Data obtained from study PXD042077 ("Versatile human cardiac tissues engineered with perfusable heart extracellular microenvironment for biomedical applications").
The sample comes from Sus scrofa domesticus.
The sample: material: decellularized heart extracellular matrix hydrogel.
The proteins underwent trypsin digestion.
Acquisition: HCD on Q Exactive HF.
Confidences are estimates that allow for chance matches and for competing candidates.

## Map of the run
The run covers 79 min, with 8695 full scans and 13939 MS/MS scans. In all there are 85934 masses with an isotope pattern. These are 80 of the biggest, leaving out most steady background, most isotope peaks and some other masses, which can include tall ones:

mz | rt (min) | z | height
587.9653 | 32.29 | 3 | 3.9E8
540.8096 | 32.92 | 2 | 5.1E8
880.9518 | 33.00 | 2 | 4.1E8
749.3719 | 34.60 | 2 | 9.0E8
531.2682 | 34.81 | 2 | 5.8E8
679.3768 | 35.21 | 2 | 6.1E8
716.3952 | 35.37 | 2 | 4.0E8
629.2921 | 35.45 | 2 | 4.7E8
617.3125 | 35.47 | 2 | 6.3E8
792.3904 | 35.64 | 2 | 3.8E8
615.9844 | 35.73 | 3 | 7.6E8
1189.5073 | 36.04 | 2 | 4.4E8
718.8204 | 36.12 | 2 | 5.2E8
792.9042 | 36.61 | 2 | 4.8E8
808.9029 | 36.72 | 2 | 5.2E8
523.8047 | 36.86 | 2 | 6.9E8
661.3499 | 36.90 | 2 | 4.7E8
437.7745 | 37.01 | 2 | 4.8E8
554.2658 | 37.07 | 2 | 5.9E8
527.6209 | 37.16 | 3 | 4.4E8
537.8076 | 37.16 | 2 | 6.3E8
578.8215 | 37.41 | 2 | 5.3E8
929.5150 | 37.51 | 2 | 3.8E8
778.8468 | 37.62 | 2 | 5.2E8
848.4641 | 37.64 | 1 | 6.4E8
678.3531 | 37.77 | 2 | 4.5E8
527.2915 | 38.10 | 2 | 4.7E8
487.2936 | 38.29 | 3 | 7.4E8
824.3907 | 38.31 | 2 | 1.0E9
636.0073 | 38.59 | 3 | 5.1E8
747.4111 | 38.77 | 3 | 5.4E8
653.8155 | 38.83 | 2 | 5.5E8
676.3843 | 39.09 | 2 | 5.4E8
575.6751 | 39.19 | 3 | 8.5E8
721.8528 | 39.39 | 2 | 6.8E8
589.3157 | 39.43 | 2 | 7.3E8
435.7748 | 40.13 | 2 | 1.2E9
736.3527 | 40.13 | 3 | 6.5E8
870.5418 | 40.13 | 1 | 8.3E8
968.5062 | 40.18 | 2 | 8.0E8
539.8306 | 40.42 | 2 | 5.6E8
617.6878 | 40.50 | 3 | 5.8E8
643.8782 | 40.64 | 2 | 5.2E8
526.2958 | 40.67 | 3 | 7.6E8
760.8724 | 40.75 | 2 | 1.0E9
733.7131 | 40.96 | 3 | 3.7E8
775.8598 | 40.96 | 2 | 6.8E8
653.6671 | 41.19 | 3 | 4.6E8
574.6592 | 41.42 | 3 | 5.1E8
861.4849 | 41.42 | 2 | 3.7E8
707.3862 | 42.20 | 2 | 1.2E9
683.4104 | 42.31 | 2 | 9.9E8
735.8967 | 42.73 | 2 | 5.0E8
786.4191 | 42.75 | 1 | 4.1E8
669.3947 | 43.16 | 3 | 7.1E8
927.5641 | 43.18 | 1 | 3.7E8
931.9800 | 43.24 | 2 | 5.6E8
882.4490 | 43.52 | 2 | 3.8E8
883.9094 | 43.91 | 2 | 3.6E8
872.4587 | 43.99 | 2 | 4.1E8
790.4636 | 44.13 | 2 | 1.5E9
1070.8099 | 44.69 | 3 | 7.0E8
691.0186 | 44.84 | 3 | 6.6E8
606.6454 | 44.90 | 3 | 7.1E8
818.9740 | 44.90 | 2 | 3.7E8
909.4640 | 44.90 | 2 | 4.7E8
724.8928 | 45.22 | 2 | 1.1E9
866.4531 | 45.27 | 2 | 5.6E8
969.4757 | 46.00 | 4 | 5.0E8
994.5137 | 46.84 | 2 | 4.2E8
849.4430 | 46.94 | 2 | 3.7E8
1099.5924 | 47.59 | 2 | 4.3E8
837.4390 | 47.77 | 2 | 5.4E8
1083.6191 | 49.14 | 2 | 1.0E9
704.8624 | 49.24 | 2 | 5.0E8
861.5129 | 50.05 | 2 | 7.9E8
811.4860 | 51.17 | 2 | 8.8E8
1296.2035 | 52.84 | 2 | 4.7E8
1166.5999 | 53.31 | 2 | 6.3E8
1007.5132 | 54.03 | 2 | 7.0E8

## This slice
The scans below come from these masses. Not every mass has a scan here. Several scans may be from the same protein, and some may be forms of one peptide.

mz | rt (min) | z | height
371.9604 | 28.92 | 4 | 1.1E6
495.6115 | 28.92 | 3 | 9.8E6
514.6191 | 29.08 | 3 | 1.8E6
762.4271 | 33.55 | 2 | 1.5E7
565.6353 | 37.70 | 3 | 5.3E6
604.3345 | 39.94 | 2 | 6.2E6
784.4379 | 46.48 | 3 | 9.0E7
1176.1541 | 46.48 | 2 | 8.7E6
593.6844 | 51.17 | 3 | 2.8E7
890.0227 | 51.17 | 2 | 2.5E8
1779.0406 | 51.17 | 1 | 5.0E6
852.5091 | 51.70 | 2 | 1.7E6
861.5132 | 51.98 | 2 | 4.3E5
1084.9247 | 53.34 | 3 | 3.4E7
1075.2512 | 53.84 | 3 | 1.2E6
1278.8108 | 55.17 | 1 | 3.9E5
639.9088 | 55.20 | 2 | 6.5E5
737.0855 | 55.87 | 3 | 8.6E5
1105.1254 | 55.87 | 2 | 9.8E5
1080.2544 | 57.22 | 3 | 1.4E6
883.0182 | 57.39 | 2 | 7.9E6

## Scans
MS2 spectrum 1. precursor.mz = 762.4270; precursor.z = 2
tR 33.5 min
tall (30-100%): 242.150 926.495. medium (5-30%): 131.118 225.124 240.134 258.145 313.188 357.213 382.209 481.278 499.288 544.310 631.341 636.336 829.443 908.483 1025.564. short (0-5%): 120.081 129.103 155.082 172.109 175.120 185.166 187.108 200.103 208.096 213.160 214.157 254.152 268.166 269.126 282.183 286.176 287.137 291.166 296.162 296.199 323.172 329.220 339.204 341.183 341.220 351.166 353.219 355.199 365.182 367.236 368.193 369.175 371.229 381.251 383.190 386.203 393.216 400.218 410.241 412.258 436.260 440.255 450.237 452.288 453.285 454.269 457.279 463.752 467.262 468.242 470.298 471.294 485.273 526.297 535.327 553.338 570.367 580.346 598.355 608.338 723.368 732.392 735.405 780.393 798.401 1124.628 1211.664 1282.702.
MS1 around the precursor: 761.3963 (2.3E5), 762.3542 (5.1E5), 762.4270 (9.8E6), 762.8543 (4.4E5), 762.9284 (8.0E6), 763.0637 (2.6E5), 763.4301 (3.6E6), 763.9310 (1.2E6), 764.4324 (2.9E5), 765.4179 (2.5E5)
Ions assigned:
| m/z | ion |
|---|---|
| 129.103 | y1-H2O |
| 155.082 | PG internal |
| 172.109 | QA-CO internal |
| 187.108 | y2-NH3 |
| 200.103 | QA internal |
| 214.157 | a2 |
| 225.124 | b2-NH3 |
| 240.134 | ASV-H2O internal |
| 242.150 | b2 |
| 254.152 | PGV internal |
| 258.145 | ASV internal |
| 268.166 | SVV-H2O internal |
| 269.126 | QAS-H2O internal |
| 286.176 | SVV internal |
| 287.137 | QAS internal |
| 291.166 | y3 |
| 296.162 | b3-NH3 |
| 296.199 | VVP internal |
| 313.188 | b3 |
| 341.183 | SPGV internal |
| 357.213 | ASVV internal |
| 382.209 | b4-H2O |
| 383.190 | b4-NH3 |
| 386.203 | QASV internal |
| 400.218 | b4 |
| 463.752 | y10^2 |
| 471.294 | a5 |
| 481.278 | b5-H2O |
| 499.288 | b5 |
| 526.297 | y6-H2O |
| 544.310 | y6 |
| 580.346 | b6-H2O |
| 598.355 | b6 |
| 631.341 | y7 |
| 732.392 | y8 |
| 829.443 | y9 |
| 908.483 | y10-H2O |
| 926.495 | y10 |
| 1025.564 | y11 |
| 1124.628 | y12 |
| 1211.664 | y13 |
| 1282.702 | y14 |
Possible identities:
- LQASVVPPTSPGVSGK (almost certain)
Protein: Collagen alpha-3(VI) chain (COL6A3, A0A8D0XST9)

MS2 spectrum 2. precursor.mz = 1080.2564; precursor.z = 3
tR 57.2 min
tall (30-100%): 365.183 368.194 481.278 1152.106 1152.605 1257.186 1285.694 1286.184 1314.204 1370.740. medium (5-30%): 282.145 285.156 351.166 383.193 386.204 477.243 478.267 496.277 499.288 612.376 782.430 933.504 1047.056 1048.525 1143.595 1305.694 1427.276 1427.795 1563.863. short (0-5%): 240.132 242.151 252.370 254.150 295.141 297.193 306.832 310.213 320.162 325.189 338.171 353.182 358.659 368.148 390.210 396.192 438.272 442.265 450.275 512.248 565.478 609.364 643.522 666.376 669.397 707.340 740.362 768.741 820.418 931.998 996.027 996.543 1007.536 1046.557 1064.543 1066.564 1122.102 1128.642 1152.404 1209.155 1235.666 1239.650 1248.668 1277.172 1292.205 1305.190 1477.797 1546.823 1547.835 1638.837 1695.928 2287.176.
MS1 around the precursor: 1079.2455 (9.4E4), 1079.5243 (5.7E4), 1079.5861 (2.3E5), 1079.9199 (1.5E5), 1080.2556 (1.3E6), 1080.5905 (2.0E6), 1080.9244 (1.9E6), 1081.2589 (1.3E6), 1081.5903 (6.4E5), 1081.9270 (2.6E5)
Ions assigned:
| m/z | ion |
|---|---|
| 285.156 | b2 |
| 325.189 | IPN internal |
| 368.194 | b3-H2O |
| 386.204 | b3 |
| 390.210 | y4 |
| 477.243 | y5 |
| 481.278 | b4-H2O |
| 499.288 | b4 |
| 512.248 | PNTGAA internal |
| 612.376 | b5 |
| 669.397 | b6 |
| 707.340 | y7 |
| 782.430 | y14^2 |
| 820.418 | y8 |
| 931.998 | y17^2 |
| 933.504 | y9 |
| 996.027 | y19^2 |
| 1046.557 | y20^2 |
| 1047.056 | y20^2+i |
| 1048.525 | y10 |
| 1143.595 | y22-NH3^2 |
| 1152.106 | y22^2 |
| 1152.605 | y22^2+i |
| 1248.668 | y24-NH3^2 |
| 1257.186 | y24^2 |
| 1277.172 | y25-NH3^2 |
| 1285.694 | y25^2 |
| 1305.190 | y26-H2O^2 |
| 1305.694 | b13 |
| 1314.204 | y26^2 |
| 1370.740 | y27^2 |
| 1427.276 | y28^2 |
| 1477.797 | y29^2 |
| 1546.823 | y14-NH3 |
| 1547.835 | y14-NH3+i |
| 1563.863 | y14 |
Possible identities:
- [+43.0058]-QLTLLGGPIPNTGAALDFVLRDILTESAGSR (highly likely)
Protein: Collagen alpha-3(VI) chain (COL6A3, A0A8D0XST9)

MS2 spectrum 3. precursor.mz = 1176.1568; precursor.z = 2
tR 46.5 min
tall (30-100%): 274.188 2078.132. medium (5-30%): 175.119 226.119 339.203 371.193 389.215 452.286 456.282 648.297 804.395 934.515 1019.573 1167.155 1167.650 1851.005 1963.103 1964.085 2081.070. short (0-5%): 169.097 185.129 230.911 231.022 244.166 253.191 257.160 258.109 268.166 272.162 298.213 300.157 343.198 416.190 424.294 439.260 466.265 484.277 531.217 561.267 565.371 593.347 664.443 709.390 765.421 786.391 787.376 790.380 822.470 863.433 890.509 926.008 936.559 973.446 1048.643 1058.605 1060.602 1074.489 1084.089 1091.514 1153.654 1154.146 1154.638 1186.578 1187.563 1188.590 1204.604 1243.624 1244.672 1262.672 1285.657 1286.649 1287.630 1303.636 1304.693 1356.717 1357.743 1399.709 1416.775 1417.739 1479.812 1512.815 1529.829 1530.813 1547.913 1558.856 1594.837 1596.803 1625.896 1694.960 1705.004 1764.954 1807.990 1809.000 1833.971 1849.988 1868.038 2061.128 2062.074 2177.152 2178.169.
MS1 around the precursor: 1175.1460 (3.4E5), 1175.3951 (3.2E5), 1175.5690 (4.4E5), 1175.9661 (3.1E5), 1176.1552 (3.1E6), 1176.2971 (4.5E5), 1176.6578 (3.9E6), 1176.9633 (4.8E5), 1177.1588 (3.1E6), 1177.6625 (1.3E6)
Ions assigned:
| m/z | ion |
|---|---|
| 175.119 | y1 |
| 185.129 | b2 |
| 226.119 | PQ internal |
| 257.160 | y2-NH3 |
| 258.109 | AEG internal |
| 268.166 | GIP internal |
| 274.188 | y2 |
| 300.157 | EGI internal |
| 339.203 | IPQ internal |
| 343.198 | a4 |
| 371.193 | b4 |
| 389.215 | y3 |
| 416.190 | DRSG internal |
| 452.286 | IPQL internal |
| 456.282 | a5 |
| 466.265 | b5-H2O |
| 484.277 | b5 |
| 561.267 | y5 |
| 565.371 | PQLLI internal |
| 648.297 | y6 |
| 664.443 | PQLLIV internal |
| 709.390 | b7 |
| 765.421 | y14^2 |
| 786.391 | y7-H2O |
| 787.376 | y7-NH3 |
| 804.395 | y7 |
| 822.470 | b8 |
| 926.008 | y17-NH3^2 |
| 934.515 | y17^2 |
| 973.446 | y9-NH3 |
| 1019.573 | y19^2 |
| 1048.643 | b10 |
| 1074.489 | y10-NH3 |
| 1084.089 | y20^2 |
| 1091.514 | y10 |
| 1167.155 | precursor-H2O^2 |
| 1167.650 | precursor-NH3^2 |
| 1186.578 | y11-H2O |
| 1187.563 | y11-NH3 |
| 1204.604 | y11 |
| 1285.657 | y12-H2O |
| 1286.649 | y12-NH3 |
| 1399.709 | y13-NH3 |
| 1512.815 | y14-NH3 |
| 1529.829 | y14 |
| 1547.913 | b15 |
| 1625.896 | y15-NH3 |
| 1849.988 | y17-H2O |
| 1851.005 | y17-NH3 |
| 1868.038 | y17 |
| 1963.103 | b19 |
| 1964.085 | y18-NH3 |
| 2078.132 | b20 |
| 2177.152 | b21 |
| 2178.169 | b21+i |
Possible identities:
- IAEGIPQLLIVLTADRSGDDVR (almost certain)
Protein: Collagen alpha-3(VI) chain (COL6A3, A0A8D0XST9)

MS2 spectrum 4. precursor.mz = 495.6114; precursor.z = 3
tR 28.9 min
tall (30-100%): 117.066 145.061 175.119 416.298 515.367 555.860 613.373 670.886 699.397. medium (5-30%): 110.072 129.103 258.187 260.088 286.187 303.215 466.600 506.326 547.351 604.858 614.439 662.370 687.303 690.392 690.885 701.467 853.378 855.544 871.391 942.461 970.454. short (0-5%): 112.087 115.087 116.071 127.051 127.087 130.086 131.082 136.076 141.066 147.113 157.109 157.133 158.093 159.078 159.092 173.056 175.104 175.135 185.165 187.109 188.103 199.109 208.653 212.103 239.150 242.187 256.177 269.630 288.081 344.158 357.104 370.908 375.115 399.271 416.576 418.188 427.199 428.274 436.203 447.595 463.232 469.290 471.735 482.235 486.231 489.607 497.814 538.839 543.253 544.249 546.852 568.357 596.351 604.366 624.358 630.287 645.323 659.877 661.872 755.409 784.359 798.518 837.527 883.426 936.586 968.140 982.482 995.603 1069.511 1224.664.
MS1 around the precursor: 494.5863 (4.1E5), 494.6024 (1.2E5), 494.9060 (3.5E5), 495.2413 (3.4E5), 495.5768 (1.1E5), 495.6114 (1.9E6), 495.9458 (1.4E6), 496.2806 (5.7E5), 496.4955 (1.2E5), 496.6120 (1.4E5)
Ions assigned:
| m/z | ion |
|---|---|
| 112.087 | R-NH3 immonium |
| 117.066 | a2 |
| 127.051 | b2-H2O |
| 145.061 | b2 |
| 157.109 | y1-H2O |
| 158.093 | y1-NH3 |
| 173.056 | GD internal |
| 175.119 | y1 |
| 187.109 | SV internal |
| 208.653 | y3^2 |
| 242.187 | LK internal |
| 256.177 | VR internal |
| 258.187 | y4^2 |
| 260.088 | b3 |
| 286.187 | y2-NH3 |
| 288.081 | GDD internal |
| 303.215 | y2 |
| 344.158 | b7^2 |
| 357.104 | b4-H2O |
| 375.115 | b4 |
| 399.271 | y3-NH3 |
| 416.298 | y3 |
| 428.274 | y8^2 |
| 436.203 | b9^2 |
| 447.595 | y12^3 |
| 466.600 | y13^3 |
| 486.231 | DDVR internal |
| 489.607 | precursor-H2O^3 |
| 497.814 | y9-NH3^2 |
| 506.326 | y9^2 |
| 515.367 | y4 |
| 546.852 | y10-H2O^2 |
| 547.351 | y10-NH3^2 |
| 555.860 | y10^2 |
| 604.366 | y11-H2O^2 |
| 604.858 | y11-NH3^2 |
| 613.373 | y11^2 |
| 614.439 | y5 |
| 630.287 | b6 |
| 662.370 | y12-NH3^2 |
| 670.886 | y12^2 |
| 687.303 | b7 |
| 690.392 | y13-H2O^2 |
| 690.885 | y13-NH3^2 |
| 699.397 | y13^2 |
| 701.467 | y6 |
| 784.359 | b8 |
| 798.518 | y7 |
| 837.527 | y8-H2O |
| 853.378 | b9-H2O |
| 855.544 | y8 |
| 871.391 | b9 |
| 942.461 | a10 |
| 970.454 | b10 |
Possible identities:
- SGDDVRGPSVVLKR (almost certain)
Protein: Collagen alpha-3(VI) chain (COL6A3, A0A8D0XST9)

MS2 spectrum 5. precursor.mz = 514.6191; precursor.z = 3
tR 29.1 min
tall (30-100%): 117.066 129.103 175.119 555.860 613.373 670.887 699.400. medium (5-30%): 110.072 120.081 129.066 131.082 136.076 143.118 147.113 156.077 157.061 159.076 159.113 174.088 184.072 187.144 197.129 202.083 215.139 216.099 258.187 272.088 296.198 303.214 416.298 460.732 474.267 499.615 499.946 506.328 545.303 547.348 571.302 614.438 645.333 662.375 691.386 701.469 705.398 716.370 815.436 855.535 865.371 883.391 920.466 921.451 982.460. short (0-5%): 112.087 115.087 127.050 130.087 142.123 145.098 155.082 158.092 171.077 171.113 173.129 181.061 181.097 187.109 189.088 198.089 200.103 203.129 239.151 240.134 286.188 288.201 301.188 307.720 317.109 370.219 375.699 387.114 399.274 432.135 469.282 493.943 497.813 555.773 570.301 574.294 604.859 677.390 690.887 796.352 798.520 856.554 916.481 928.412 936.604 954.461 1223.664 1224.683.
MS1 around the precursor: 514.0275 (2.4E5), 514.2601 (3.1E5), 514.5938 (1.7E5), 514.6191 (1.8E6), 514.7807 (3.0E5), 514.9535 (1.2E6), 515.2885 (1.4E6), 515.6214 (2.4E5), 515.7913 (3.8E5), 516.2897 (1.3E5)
Against scan 4, the neutral mass is about 57.02 Da heavier. Recurring here: that scan's y6, y7, y8, y9^2, y10^2, y11^2, y12^2 and y13^2. Shifted by that mass: that scan's b2 to 202.083, b3 to 317.109, b4 to 432.135, b9 to 928.412.
Ions assigned:
| m/z | ion |
|---|---|
| 112.087 | R-NH3 immonium |
| 117.066 | a1 |
| 155.082 | GP internal |
| 158.092 | y1-NH3 |
| 159.113 | SV-CO internal |
| 174.088 | a2 |
| 175.119 | y1 |
| 184.072 | b2-H2O |
| 187.109 | SV internal |
| 202.083 | b2 |
| 258.187 | y4^2 |
| 286.188 | y2-NH3 |
| 303.214 | y2 |
| 307.720 | y5^2 |
| 317.109 | b3 |
| 399.274 | y3-NH3 |
| 416.298 | y3 |
| 432.135 | b4 |
| 497.813 | y9-NH3^2 |
| 506.328 | y9^2 |
| 547.348 | y10-NH3^2 |
| 555.860 | y10^2 |
| 604.859 | y11-NH3^2 |
| 613.373 | y11^2 |
| 614.438 | y5 |
| 662.375 | y12-NH3^2 |
| 670.887 | y12^2 |
| 690.887 | y13-NH3^2 |
| 691.386 | y13-NH3^2+i |
| 699.400 | y13^2 |
| 701.469 | y6 |
| 798.520 | y7 |
| 855.535 | y8 |
| 928.412 | b9 |
Possible identities:
- [+57.0215]-SGDDVRGPSVVLKR (more likely than not)
Protein: Collagen alpha-3(VI) chain (COL6A3, A0A8D0XST9), if the peptide is right

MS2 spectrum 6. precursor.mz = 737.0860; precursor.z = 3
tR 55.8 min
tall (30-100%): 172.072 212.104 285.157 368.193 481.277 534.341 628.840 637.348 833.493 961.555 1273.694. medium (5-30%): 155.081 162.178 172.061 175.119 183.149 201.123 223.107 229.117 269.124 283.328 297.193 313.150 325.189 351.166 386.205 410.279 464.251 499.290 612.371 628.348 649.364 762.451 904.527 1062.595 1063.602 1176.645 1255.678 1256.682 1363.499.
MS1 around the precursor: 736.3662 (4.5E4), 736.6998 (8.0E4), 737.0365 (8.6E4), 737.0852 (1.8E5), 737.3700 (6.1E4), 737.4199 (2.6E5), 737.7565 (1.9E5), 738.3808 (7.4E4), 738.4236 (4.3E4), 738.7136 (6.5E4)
Against scan 2, the neutral mass is about 1029.51 Da lighter. Shared peaks include that scan's b2, b3, b4 and b5. Shifted by that mass, divided by the ion's charge: scan 2's y14 to 534.341 (y4 here), y19^2 to 481.277 (y9^2 here), y22^2 to 637.348 (y12^2 here).
Ions assigned:
| m/z | ion |
|---|---|
| 155.081 | GP internal |
| 172.072 | b1 |
| 175.119 | y1 |
| 201.123 | LD-CO internal |
| 212.104 | PN internal |
| 229.117 | LD internal |
| 285.157 | b2 |
| 313.150 | PNT internal |
| 325.189 | y5^2 |
| 368.193 | b3-H2O |
| 386.205 | b3 |
| 481.277 | y9^2 |
| 499.290 | b4 |
| 534.341 | y4 |
| 612.371 | b5 |
| 628.348 | y12-H2O^2 |
| 628.840 | y12-NH3^2 |
| 637.348 | y12^2 |
| 649.364 | y5 |
| 762.451 | y6 |
| 833.493 | y7 |
| 904.527 | y8 |
| 961.555 | y9 |
| 1062.595 | y10 |
| 1063.602 | y10+i |
| 1176.645 | y11 |
| 1255.678 | y12-H2O |
| 1256.682 | y12-NH3 |
| 1273.694 | y12 |
Possible identities:
- [+43.0058]-QLTLLGGPIPNTGAALDFVLR (highly likely)
Protein: Collagen alpha-3(VI) chain (COL6A3, A0A8D0XST9)

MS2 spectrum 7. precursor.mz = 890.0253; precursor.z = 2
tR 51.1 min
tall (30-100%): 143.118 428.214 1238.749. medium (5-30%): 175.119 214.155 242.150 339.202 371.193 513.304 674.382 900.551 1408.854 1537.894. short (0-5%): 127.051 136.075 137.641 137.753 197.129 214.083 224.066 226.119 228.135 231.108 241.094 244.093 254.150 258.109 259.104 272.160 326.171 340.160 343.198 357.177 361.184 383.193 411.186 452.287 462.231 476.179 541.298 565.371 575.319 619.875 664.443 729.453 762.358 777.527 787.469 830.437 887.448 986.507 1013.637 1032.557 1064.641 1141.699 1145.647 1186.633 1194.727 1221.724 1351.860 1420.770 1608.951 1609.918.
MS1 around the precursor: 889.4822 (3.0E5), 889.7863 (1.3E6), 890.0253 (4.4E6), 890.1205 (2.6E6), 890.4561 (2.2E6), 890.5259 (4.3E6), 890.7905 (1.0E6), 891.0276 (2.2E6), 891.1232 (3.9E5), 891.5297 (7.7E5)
Ions assigned:
| m/z | ion |
|---|---|
| 143.118 | a1 |
| 175.119 | y1 |
| 214.155 | a2 |
| 226.119 | PQ internal |
| 242.150 | b2 |
| 258.109 | AEG internal |
| 339.202 | IPQ internal |
| 343.198 | a3 |
| 361.184 | y3 |
| 371.193 | b3 |
| 428.214 | b4 |
| 452.287 | IPQL internal |
| 462.231 | y4 |
| 513.304 | a5 |
| 541.298 | b5 |
| 565.371 | PQLLI internal |
| 575.319 | y5 |
| 619.875 | y11^2 |
| 664.443 | PQLLIV internal |
| 674.382 | y6 |
| 787.469 | y7 |
| 900.551 | y8 |
| 1013.637 | y9 |
| 1141.699 | y10 |
| 1221.724 | y11-NH3 |
| 1238.749 | y11 |
| 1408.854 | y13 |
| 1537.894 | y14 |
Possible identities:
- [+57.0215]-IAEGIPQLLIVLTADR (more likely than not)
Protein: Collagen alpha-3(VI) chain (COL6A3, A0A8D0XST9), if the peptide is right

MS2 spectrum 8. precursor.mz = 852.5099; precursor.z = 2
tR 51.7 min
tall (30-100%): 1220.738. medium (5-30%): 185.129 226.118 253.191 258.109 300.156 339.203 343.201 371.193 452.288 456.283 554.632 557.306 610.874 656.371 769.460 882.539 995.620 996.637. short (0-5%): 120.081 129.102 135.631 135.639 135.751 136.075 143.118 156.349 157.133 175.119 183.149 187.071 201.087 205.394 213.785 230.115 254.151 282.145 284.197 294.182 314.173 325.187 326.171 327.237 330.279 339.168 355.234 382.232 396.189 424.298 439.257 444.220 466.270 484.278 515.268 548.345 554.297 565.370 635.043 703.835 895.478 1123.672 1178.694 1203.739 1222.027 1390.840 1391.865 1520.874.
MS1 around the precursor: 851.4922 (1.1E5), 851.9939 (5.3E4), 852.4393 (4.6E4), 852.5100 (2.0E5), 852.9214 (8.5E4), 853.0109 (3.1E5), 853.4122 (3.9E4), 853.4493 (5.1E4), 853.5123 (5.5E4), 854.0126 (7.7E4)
Compared with scan 3, this peptide measures about 647.29 Da lighter. The peaks in common include that scan's b2, b4, b5 and y1. Moved by the same mass, divided by the ion's charge: that scan's y10 to 444.220 (y4 here), y11 to 557.306 (y5 here), y14 to 882.539 (y8 here), y17 to 1220.738 (y11 here), y17^2 to 610.874 (y11^2 here).
Ions assigned:
| m/z | ion |
|---|---|
| 157.133 | a2 |
| 175.119 | y1 |
| 185.129 | b2 |
| 187.071 | EG internal |
| 201.087 | AE internal |
| 226.118 | PQ internal |
| 258.109 | AEG internal |
| 282.145 | EGI-H2O internal |
| 300.156 | EGI internal |
| 314.173 | b3 |
| 339.203 | IPQ internal |
| 355.234 | QLL internal |
| 371.193 | b4 |
| 444.220 | y4 |
| 452.288 | IPQL internal |
| 456.283 | a5 |
| 466.270 | b5-H2O |
| 484.278 | b5 |
| 557.306 | y5 |
| 565.370 | PQLLI internal |
| 610.874 | y11^2 |
| 656.371 | y6 |
| 769.460 | y7 |
| 882.539 | y8 |
| 995.620 | y9 |
| 1123.672 | y10 |
| 1220.738 | y11 |
| 1390.840 | y13 |
Possible identities:
- IAEGIPQLLIVLTAD[-18.0106]R (more likely than not)
- IAEGIPQLLIVLT[-18.0106]ADR (less likely)
The peaks do not settle the modification site.
Protein: Collagen alpha-3(VI) chain (COL6A3, A0A8D0XST9)

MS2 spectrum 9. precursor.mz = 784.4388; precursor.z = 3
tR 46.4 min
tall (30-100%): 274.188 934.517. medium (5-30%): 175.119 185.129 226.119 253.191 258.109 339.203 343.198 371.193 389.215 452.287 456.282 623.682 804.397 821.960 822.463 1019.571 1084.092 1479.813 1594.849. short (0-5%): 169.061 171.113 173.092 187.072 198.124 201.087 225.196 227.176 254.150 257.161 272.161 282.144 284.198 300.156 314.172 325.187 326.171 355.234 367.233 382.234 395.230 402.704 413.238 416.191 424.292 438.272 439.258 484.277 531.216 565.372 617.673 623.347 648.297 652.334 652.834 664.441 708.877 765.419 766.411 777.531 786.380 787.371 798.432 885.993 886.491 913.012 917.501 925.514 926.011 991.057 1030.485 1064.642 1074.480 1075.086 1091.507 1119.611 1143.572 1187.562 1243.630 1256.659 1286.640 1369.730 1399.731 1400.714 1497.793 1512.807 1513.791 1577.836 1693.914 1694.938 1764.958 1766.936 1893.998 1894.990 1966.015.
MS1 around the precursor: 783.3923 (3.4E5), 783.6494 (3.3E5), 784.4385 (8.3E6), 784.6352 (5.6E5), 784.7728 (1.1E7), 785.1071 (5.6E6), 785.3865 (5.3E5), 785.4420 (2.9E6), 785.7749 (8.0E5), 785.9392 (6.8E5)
The same neutral mass as scan 3, in a different charge state and at about the same time. Shared peaks include scan 3's y3, y6, y7, y10, y14^2, y17^2, y19^2 and y20^2.
Ions assigned:
| m/z | ion |
|---|---|
| 169.061 | EG-H2O internal |
| 171.113 | GI internal |
| 173.092 | TA internal |
| 175.119 | y1 |
| 185.129 | b2 |
| 187.072 | EG internal |
| 198.124 | PQ-CO internal |
| 201.087 | AE internal |
| 226.119 | PQ internal |
| 227.176 | LL internal |
| 257.161 | y2-NH3 |
| 258.109 | AEG internal |
| 274.188 | y2 |
| 282.144 | EGI-H2O internal |
| 300.156 | EGI internal |
| 314.172 | b3 |
| 339.203 | IPQ internal |
| 343.198 | a4 |
| 355.234 | QLL internal |
| 371.193 | b4 |
| 389.215 | y3 |
| 402.704 | y7^2 |
| 416.191 | DRSG internal |
| 452.287 | IPQL internal |
| 456.282 | a5 |
| 484.277 | b5 |
| 565.372 | PQLLI internal |
| 648.297 | y6 |
| 652.334 | y12^2 |
| 652.834 | y12^2+i |
| 664.441 | PQLLIV internal |
| 708.877 | y13^2 |
| 765.419 | y14^2 |
| 786.380 | y7-H2O |
| 787.371 | y7-NH3 |
| 804.397 | y7 |
| 821.960 | y15^2 |
| 822.463 | y15^2+i |
| 885.993 | y16^2 |
| 886.491 | y16^2+i |
| 925.514 | y17-H2O^2 |
| 926.011 | y17-NH3^2 |
| 934.517 | y17^2 |
| 991.057 | y18^2 |
| 1019.571 | y19^2 |
| 1074.480 | y10-NH3 |
| 1075.086 | y20-H2O^2 |
| 1084.092 | y20^2 |
| 1091.507 | y10 |
| 1119.611 | y21^2 |
| 1187.562 | y11-NH3 |
| 1286.640 | y12-NH3 |
| 1399.731 | y13-NH3 |
| 1512.807 | y14-NH3 |
Possible identities:
- IAEGIPQLLIVLTADRSGDDVR (almost certain)
Protein: Collagen alpha-3(VI) chain (COL6A3, A0A8D0XST9)

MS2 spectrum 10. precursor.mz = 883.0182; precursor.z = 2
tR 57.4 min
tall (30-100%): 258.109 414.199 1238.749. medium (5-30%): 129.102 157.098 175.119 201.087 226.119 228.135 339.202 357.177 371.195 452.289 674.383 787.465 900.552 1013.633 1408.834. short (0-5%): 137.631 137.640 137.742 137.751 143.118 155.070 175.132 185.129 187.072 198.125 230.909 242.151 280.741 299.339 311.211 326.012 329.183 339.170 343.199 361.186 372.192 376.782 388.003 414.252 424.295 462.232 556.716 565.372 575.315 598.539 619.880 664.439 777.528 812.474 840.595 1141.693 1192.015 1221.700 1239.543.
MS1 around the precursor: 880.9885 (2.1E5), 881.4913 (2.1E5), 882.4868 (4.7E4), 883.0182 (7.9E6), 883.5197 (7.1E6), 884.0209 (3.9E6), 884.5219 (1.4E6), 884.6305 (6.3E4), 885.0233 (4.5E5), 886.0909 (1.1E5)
Ions assigned:
| m/z | ion |
|---|---|
| 129.102 | a1 |
| 157.098 | b1 |
| 175.119 | y1 |
| 187.072 | EG internal |
| 198.125 | PQ-CO internal |
| 201.087 | AE internal |
| 226.119 | PQ internal |
| 228.135 | b2 |
| 242.151 | QL internal |
| 258.109 | AEG internal |
| 329.183 | a3 |
| 339.170 | b3-H2O |
| 339.202 | IPQ internal |
| 357.177 | b3 |
| 361.186 | y3 |
| 371.195 | AEGI internal |
| 414.199 | b4 |
| 452.289 | IPQL internal |
| 462.232 | y4 |
| 565.372 | PQLLI internal |
| 575.315 | y5 |
| 619.880 | y11^2 |
| 664.439 | PQLLIV internal |
| 674.383 | y6 |
| 787.465 | y7 |
| 900.552 | y8 |
| 1013.633 | y9 |
| 1141.693 | y10 |
| 1238.749 | y11 |
Possible identities:
- [+43.0058]-IAEGIPQLLIVLTADR (highly likely)
Protein: Collagen alpha-3(VI) chain (COL6A3, A0A8D0XST9)

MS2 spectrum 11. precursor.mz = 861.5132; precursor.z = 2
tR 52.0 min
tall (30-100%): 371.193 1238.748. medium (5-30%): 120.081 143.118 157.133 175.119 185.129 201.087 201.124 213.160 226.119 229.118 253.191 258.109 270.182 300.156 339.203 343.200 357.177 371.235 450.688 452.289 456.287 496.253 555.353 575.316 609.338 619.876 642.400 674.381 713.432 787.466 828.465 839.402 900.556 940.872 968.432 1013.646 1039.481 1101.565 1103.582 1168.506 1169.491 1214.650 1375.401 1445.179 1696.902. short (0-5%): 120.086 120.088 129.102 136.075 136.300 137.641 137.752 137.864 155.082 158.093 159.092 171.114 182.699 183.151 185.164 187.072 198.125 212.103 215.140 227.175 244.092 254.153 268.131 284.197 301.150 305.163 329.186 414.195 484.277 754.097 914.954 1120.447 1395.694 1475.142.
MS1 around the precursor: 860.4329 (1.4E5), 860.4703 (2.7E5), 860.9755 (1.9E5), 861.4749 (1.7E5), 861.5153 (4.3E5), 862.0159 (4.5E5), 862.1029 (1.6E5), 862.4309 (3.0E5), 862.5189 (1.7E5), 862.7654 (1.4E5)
Relative to scan 10, the neutral mass is about 43.01 Da lighter. Recurring here: that scan's y1, y5, y6, y7, y8, y9, y11 and y11^2. Moved by the same mass: that scan's b2 to 185.129, b4 to 371.193.
Ions assigned:
| m/z | ion |
|---|---|
| 157.133 | a2 |
| 158.093 | y1-NH3 |
| 175.119 | y1 |
| 185.129 | b2 |
| 258.109 | AEG internal |
| 300.156 | EGI internal |
| 339.203 | IPQ internal |
| 343.200 | a4 |
| 371.193 | b4 |
| 452.289 | IPQL internal |
| 484.277 | b5 |
| 575.316 | y5 |
| 619.876 | y11^2 |
| 674.381 | y6 |
| 787.466 | y7 |
| 900.556 | y8 |
| 1013.646 | y9 |
| 1238.748 | y11 |
Possible identities:
- IAEGIPQLLIVLTADR (almost certain)
Protein: Collagen alpha-3(VI) chain (COL6A3, A0A8D0XST9)

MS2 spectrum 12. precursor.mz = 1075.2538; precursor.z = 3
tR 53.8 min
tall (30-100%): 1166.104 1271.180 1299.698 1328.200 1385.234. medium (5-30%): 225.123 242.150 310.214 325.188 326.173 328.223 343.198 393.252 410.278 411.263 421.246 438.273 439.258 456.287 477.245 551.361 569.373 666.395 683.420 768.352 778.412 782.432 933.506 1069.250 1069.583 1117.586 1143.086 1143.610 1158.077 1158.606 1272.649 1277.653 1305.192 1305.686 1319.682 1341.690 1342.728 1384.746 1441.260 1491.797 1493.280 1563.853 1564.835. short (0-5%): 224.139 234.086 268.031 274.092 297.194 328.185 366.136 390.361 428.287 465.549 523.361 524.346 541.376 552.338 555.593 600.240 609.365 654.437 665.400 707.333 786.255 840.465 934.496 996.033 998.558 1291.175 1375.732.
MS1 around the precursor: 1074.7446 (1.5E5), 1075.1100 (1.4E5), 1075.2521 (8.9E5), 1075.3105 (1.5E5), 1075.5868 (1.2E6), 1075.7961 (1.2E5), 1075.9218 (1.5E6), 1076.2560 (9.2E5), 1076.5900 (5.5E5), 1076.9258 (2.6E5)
Ions assigned:
| m/z | ion |
|---|---|
| 224.139 | b2-H2O |
| 225.123 | b2-NH3 |
| 242.150 | b2 |
| 310.214 | LTL-H2O internal |
| 325.188 | b3-H2O |
| 326.173 | b3-NH3 |
| 328.223 | LTL internal |
| 343.198 | b3 |
| 428.287 | a4 |
| 438.273 | b4-H2O |
| 439.258 | b4-NH3 |
| 456.287 | b4 |
| 477.245 | y5 |
| 541.376 | a5 |
| 551.361 | b5-H2O |
| 552.338 | b5-NH3 |
| 569.373 | b5 |
| 609.365 | b6-NH3 |
| 665.400 | b7-H2O |
| 666.395 | b7-NH3 |
| 683.420 | b7 |
| 707.333 | y7 |
| 782.432 | y14^2 |
| 933.506 | y9 |
| 996.033 | y19^2 |
| 1069.250 | precursor-H2O^3 |
| 1069.583 | precursor-NH3^3 |
| 1117.586 | y21^2 |
| 1166.104 | y22^2 |
| 1271.180 | y24^2 |
| 1291.175 | y25-NH3^2 |
| 1299.698 | y25^2 |
| 1319.682 | y26-NH3^2 |
| 1328.200 | y26^2 |
| 1375.732 | y27-H2O^2 |
| 1384.746 | y27^2 |
| 1441.260 | y28^2 |
| 1491.797 | y29^2 |
| 1563.853 | y14 |
Possible identities:
- QLTLLGGPIPNT[+27.9949]GAALDFVLRDILTESAGSR (about even)
Protein: Collagen alpha-3(VI) chain (COL6A3, A0A8D0XST9), if the peptide is right

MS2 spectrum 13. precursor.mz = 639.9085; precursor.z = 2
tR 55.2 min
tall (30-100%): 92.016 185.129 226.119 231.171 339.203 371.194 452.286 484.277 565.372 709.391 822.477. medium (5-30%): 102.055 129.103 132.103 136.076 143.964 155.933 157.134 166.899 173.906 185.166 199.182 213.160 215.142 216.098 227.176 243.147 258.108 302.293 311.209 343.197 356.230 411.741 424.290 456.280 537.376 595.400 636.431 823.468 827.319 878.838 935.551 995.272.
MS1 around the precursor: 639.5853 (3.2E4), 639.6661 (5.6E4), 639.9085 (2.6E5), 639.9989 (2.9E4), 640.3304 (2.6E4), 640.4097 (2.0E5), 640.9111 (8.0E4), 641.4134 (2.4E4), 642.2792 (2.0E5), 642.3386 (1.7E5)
Relative to scan 11, this peptide measures about 443.21 Da lighter. Shared peaks include scan 11's b2, b4 and b5. Moved by the same mass: that scan's y5 to 132.103 (y1 here), y6 to 231.171 (y2 here).
Ions assigned:
| m/z | ion |
|---|---|
| 102.055 | E immonium |
| 132.103 | y1 |
| 157.134 | a2 |
| 185.129 | b2 |
| 213.160 | y2-H2O |
| 231.171 | y2 |
| 258.108 | AEG internal |
| 339.203 | IPQ internal |
| 343.197 | a4 |
| 371.194 | b4 |
| 452.286 | IPQL internal |
| 456.280 | a5 |
| 484.277 | b5 |
| 565.372 | PQLLI internal |
| 709.391 | b7 |
| 822.477 | b8 |
| 935.551 | b9 |
Possible identities:
- IAEGIPQLLIVL (almost certain)
Protein: Collagen alpha-3(VI) chain (COL6A3, A0A8D0XST9)

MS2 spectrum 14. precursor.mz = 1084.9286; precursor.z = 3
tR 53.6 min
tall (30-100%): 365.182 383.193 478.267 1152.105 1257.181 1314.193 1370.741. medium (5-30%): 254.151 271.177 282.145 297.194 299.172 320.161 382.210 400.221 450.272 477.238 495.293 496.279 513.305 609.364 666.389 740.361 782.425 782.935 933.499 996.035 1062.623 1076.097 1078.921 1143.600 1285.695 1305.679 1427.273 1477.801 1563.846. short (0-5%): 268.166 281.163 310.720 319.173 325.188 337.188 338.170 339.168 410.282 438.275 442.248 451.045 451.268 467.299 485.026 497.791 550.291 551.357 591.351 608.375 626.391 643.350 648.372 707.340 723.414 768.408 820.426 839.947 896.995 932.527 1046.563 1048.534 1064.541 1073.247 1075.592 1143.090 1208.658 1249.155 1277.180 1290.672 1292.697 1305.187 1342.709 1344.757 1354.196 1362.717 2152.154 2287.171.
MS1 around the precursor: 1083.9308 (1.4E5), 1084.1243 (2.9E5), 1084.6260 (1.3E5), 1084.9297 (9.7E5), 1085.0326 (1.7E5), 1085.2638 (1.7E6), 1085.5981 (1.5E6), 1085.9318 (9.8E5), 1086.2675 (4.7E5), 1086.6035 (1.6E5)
Ions assigned:
| m/z | ion |
|---|---|
| 268.166 | GPI internal |
| 271.177 | a2 |
| 281.163 | b2-H2O |
| 282.145 | b2-NH3 |
| 299.172 | b2 |
| 319.173 | y3 |
| 325.188 | IPN internal |
| 382.210 | b3-H2O |
| 383.193 | b3-NH3 |
| 400.221 | b3 |
| 477.238 | y5 |
| 495.293 | b4-H2O |
| 496.279 | b4-NH3 |
| 513.305 | b4 |
| 608.375 | b5-H2O |
| 609.364 | b5-NH3 |
| 626.391 | b5 |
| 666.389 | b6-NH3 |
| 707.340 | y7 |
| 723.414 | b7-NH3 |
| 782.425 | y14^2 |
| 820.426 | y8 |
| 839.947 | y15^2 |
| 933.499 | y9 |
| 996.035 | y19^2 |
| 1046.563 | y20^2 |
| 1048.534 | y10 |
| 1078.921 | precursor-H2O^3 |
| 1143.090 | y22-H2O^2 |
| 1143.600 | y22-NH3^2 |
| 1152.105 | y22^2 |
| 1208.658 | y23^2 |
| 1257.181 | y24^2 |
| 1277.180 | y25-NH3^2 |
| 1285.695 | y25^2 |
| 1305.187 | y26-H2O^2 |
| 1305.679 | y26-NH3^2 |
| 1314.193 | y26^2 |
| 1370.741 | y27^2 |
| 1427.273 | y28^2 |
| 1477.801 | y29^2 |
| 1563.846 | y14 |
Possible identities:
- [+57.0215]-QLTLLGGPIPNTGAALDFVLRDILTESAGSR (less likely)
Protein: Collagen alpha-3(VI) chain (COL6A3, A0A8D0XST9), if the peptide is right

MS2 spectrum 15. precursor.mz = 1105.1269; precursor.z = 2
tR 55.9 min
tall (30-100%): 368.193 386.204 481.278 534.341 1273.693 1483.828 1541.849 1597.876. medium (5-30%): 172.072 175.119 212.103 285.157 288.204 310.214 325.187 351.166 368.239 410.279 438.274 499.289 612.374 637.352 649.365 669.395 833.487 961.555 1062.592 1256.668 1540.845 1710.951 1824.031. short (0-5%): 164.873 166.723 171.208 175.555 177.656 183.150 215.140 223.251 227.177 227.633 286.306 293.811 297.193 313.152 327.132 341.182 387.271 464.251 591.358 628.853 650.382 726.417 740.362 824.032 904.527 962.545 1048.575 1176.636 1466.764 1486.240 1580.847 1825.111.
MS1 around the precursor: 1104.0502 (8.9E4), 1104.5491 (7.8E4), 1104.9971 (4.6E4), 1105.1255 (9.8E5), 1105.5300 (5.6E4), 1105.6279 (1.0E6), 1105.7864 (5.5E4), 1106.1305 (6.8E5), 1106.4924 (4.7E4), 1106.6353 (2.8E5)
Same neutral mass as scan 6, in a different charge state and at about the same time. Shared peaks include that scan's y5, y7, y8, y9, y10, y11, y12 and y12^2.
Ions assigned:
| m/z | ion |
|---|---|
| 172.072 | b1 |
| 175.119 | y1 |
| 212.103 | PN internal |
| 215.140 | LT internal |
| 227.177 | LL internal |
| 285.157 | b2 |
| 288.204 | y2 |
| 313.152 | PNT internal |
| 325.187 | IPN internal |
| 368.193 | b3-H2O |
| 386.204 | b3 |
| 387.271 | y3 |
| 481.278 | b4-H2O |
| 499.289 | b4 |
| 534.341 | y4 |
| 612.374 | b5 |
| 637.352 | y12^2 |
| 649.365 | y5 |
| 669.395 | b6 |
| 726.417 | b7 |
| 833.487 | y7 |
| 904.527 | y8 |
| 961.555 | y9 |
| 1062.592 | y10 |
| 1176.636 | y11 |
| 1256.668 | y12-NH3 |
| 1273.693 | y12 |
| 1483.828 | y14 |
| 1540.845 | y15 |
| 1541.849 | y15+i |
| 1580.847 | y16-NH3 |
| 1597.876 | y16 |
| 1710.951 | y17 |
| 1824.031 | y18 |
Possible identities:
- [+43.0058]-QLTLLGGPIPNTGAALDFVLR (highly likely)
Protein: Collagen alpha-3(VI) chain (COL6A3, A0A8D0XST9)

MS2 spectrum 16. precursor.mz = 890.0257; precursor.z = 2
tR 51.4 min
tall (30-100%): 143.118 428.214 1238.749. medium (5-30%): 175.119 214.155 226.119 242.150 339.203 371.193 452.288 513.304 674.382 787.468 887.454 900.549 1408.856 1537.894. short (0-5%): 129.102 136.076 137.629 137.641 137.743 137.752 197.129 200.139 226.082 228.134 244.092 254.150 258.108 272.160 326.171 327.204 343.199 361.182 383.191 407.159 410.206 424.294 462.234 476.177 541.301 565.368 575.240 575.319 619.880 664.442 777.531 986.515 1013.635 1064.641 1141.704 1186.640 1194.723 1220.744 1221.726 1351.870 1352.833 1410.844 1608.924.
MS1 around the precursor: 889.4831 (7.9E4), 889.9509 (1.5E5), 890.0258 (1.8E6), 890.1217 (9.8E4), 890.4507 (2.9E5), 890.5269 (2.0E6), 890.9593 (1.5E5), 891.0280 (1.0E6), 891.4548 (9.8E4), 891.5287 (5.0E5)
Compared with scan 11, the neutral mass is about 57.03 Da heavier. Recurring here: scan 11's y1, y5, y6, y7, y8, y9, y11 and y11^2. Moved by the same mass: scan 11's b2 to 242.150, b4 to 428.214, b5 to 541.301.
Ions assigned:
| m/z | ion |
|---|---|
| 143.118 | a1 |
| 175.119 | y1 |
| 214.155 | a2 |
| 226.119 | PQ internal |
| 242.150 | b2 |
| 258.108 | AEG internal |
| 339.203 | IPQ internal |
| 343.199 | a3 |
| 361.182 | y3 |
| 371.193 | b3 |
| 410.206 | b4-H2O |
| 428.214 | b4 |
| 452.288 | IPQL internal |
| 462.234 | y4 |
| 513.304 | a5 |
| 541.301 | b5 |
| 565.368 | PQLLI internal |
| 575.319 | y5 |
| 619.880 | y11^2 |
| 664.442 | PQLLIV internal |
| 674.382 | y6 |
| 787.468 | y7 |
| 900.549 | y8 |
| 1013.635 | y9 |
| 1141.704 | y10 |
| 1220.744 | y11-H2O |
| 1221.726 | y11-NH3 |
| 1238.749 | y11 |
| 1408.856 | y13 |
| 1537.894 | y14 |
| 1608.924 | y15 |
Possible identities:
- [+57.0215]-IAEGIPQLLIVLTADR (highly likely)
Protein: Collagen alpha-3(VI) chain (COL6A3, A0A8D0XST9)

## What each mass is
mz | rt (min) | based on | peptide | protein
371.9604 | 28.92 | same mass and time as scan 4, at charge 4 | SGDDVRGPSVVLKR | COL6A3
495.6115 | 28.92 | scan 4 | SGDDVRGPSVVLKR | COL6A3
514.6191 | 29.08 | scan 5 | [+57.0215]-SGDDVRGPSVVLKR (uncertain) | COL6A3, if the peptide is right
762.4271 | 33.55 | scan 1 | LQASVVPPTSPGVSGK | COL6A3
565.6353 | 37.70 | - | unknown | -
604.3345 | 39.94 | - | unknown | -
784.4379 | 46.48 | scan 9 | IAEGIPQLLIVLTADRSGDDVR | COL6A3
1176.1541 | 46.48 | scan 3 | IAEGIPQLLIVLTADRSGDDVR | COL6A3
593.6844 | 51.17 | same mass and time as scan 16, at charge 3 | [+57.0215]-IAEGIPQLLIVLTADR | COL6A3
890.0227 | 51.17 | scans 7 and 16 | [+57.0215]-IAEGIPQLLIVLTADR | COL6A3
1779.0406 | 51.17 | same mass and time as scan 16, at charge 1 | [+57.0215]-IAEGIPQLLIVLTADR | COL6A3
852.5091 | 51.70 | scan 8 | IAEGIPQLLIVLTAD[-18.0106]R (site uncertain) | COL6A3
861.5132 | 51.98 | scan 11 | IAEGIPQLLIVLTADR | COL6A3
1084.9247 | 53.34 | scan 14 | [+57.0215]-QLTLLGGPIPNTGAALDFVLRDILTESAGSR (only a guess) | COL6A3, if the peptide is right
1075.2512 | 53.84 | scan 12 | QLTLLGGPIPNT[+27.9949]GAALDFVLRDILTESAGSR (only a guess) | COL6A3, if the peptide is right
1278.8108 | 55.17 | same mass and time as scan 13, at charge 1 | IAEGIPQLLIVL | COL6A3
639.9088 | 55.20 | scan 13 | IAEGIPQLLIVL | COL6A3
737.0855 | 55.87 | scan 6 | [+43.0058]-QLTLLGGPIPNTGAALDFVLR | COL6A3
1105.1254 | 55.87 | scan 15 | [+43.0058]-QLTLLGGPIPNTGAALDFVLR | COL6A3
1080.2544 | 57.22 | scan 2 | [+43.0058]-QLTLLGGPIPNTGAALDFVLRDILTESAGSR | COL6A3
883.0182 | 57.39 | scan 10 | [+43.0058]-IAEGIPQLLIVLTADR | COL6A3

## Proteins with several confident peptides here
- Scans 1, 2, 3, 4, 6, 8, 9, 10, 11, 13, 15 and 16: 7 peptides of Collagen alpha-3(VI) chain (COL6A3, A0A8D0XST9). These scans cover residues 1096-1156 and 1215-1230 of its 3191 residues. Scans 5, 7, 12 and 14 may belong here too.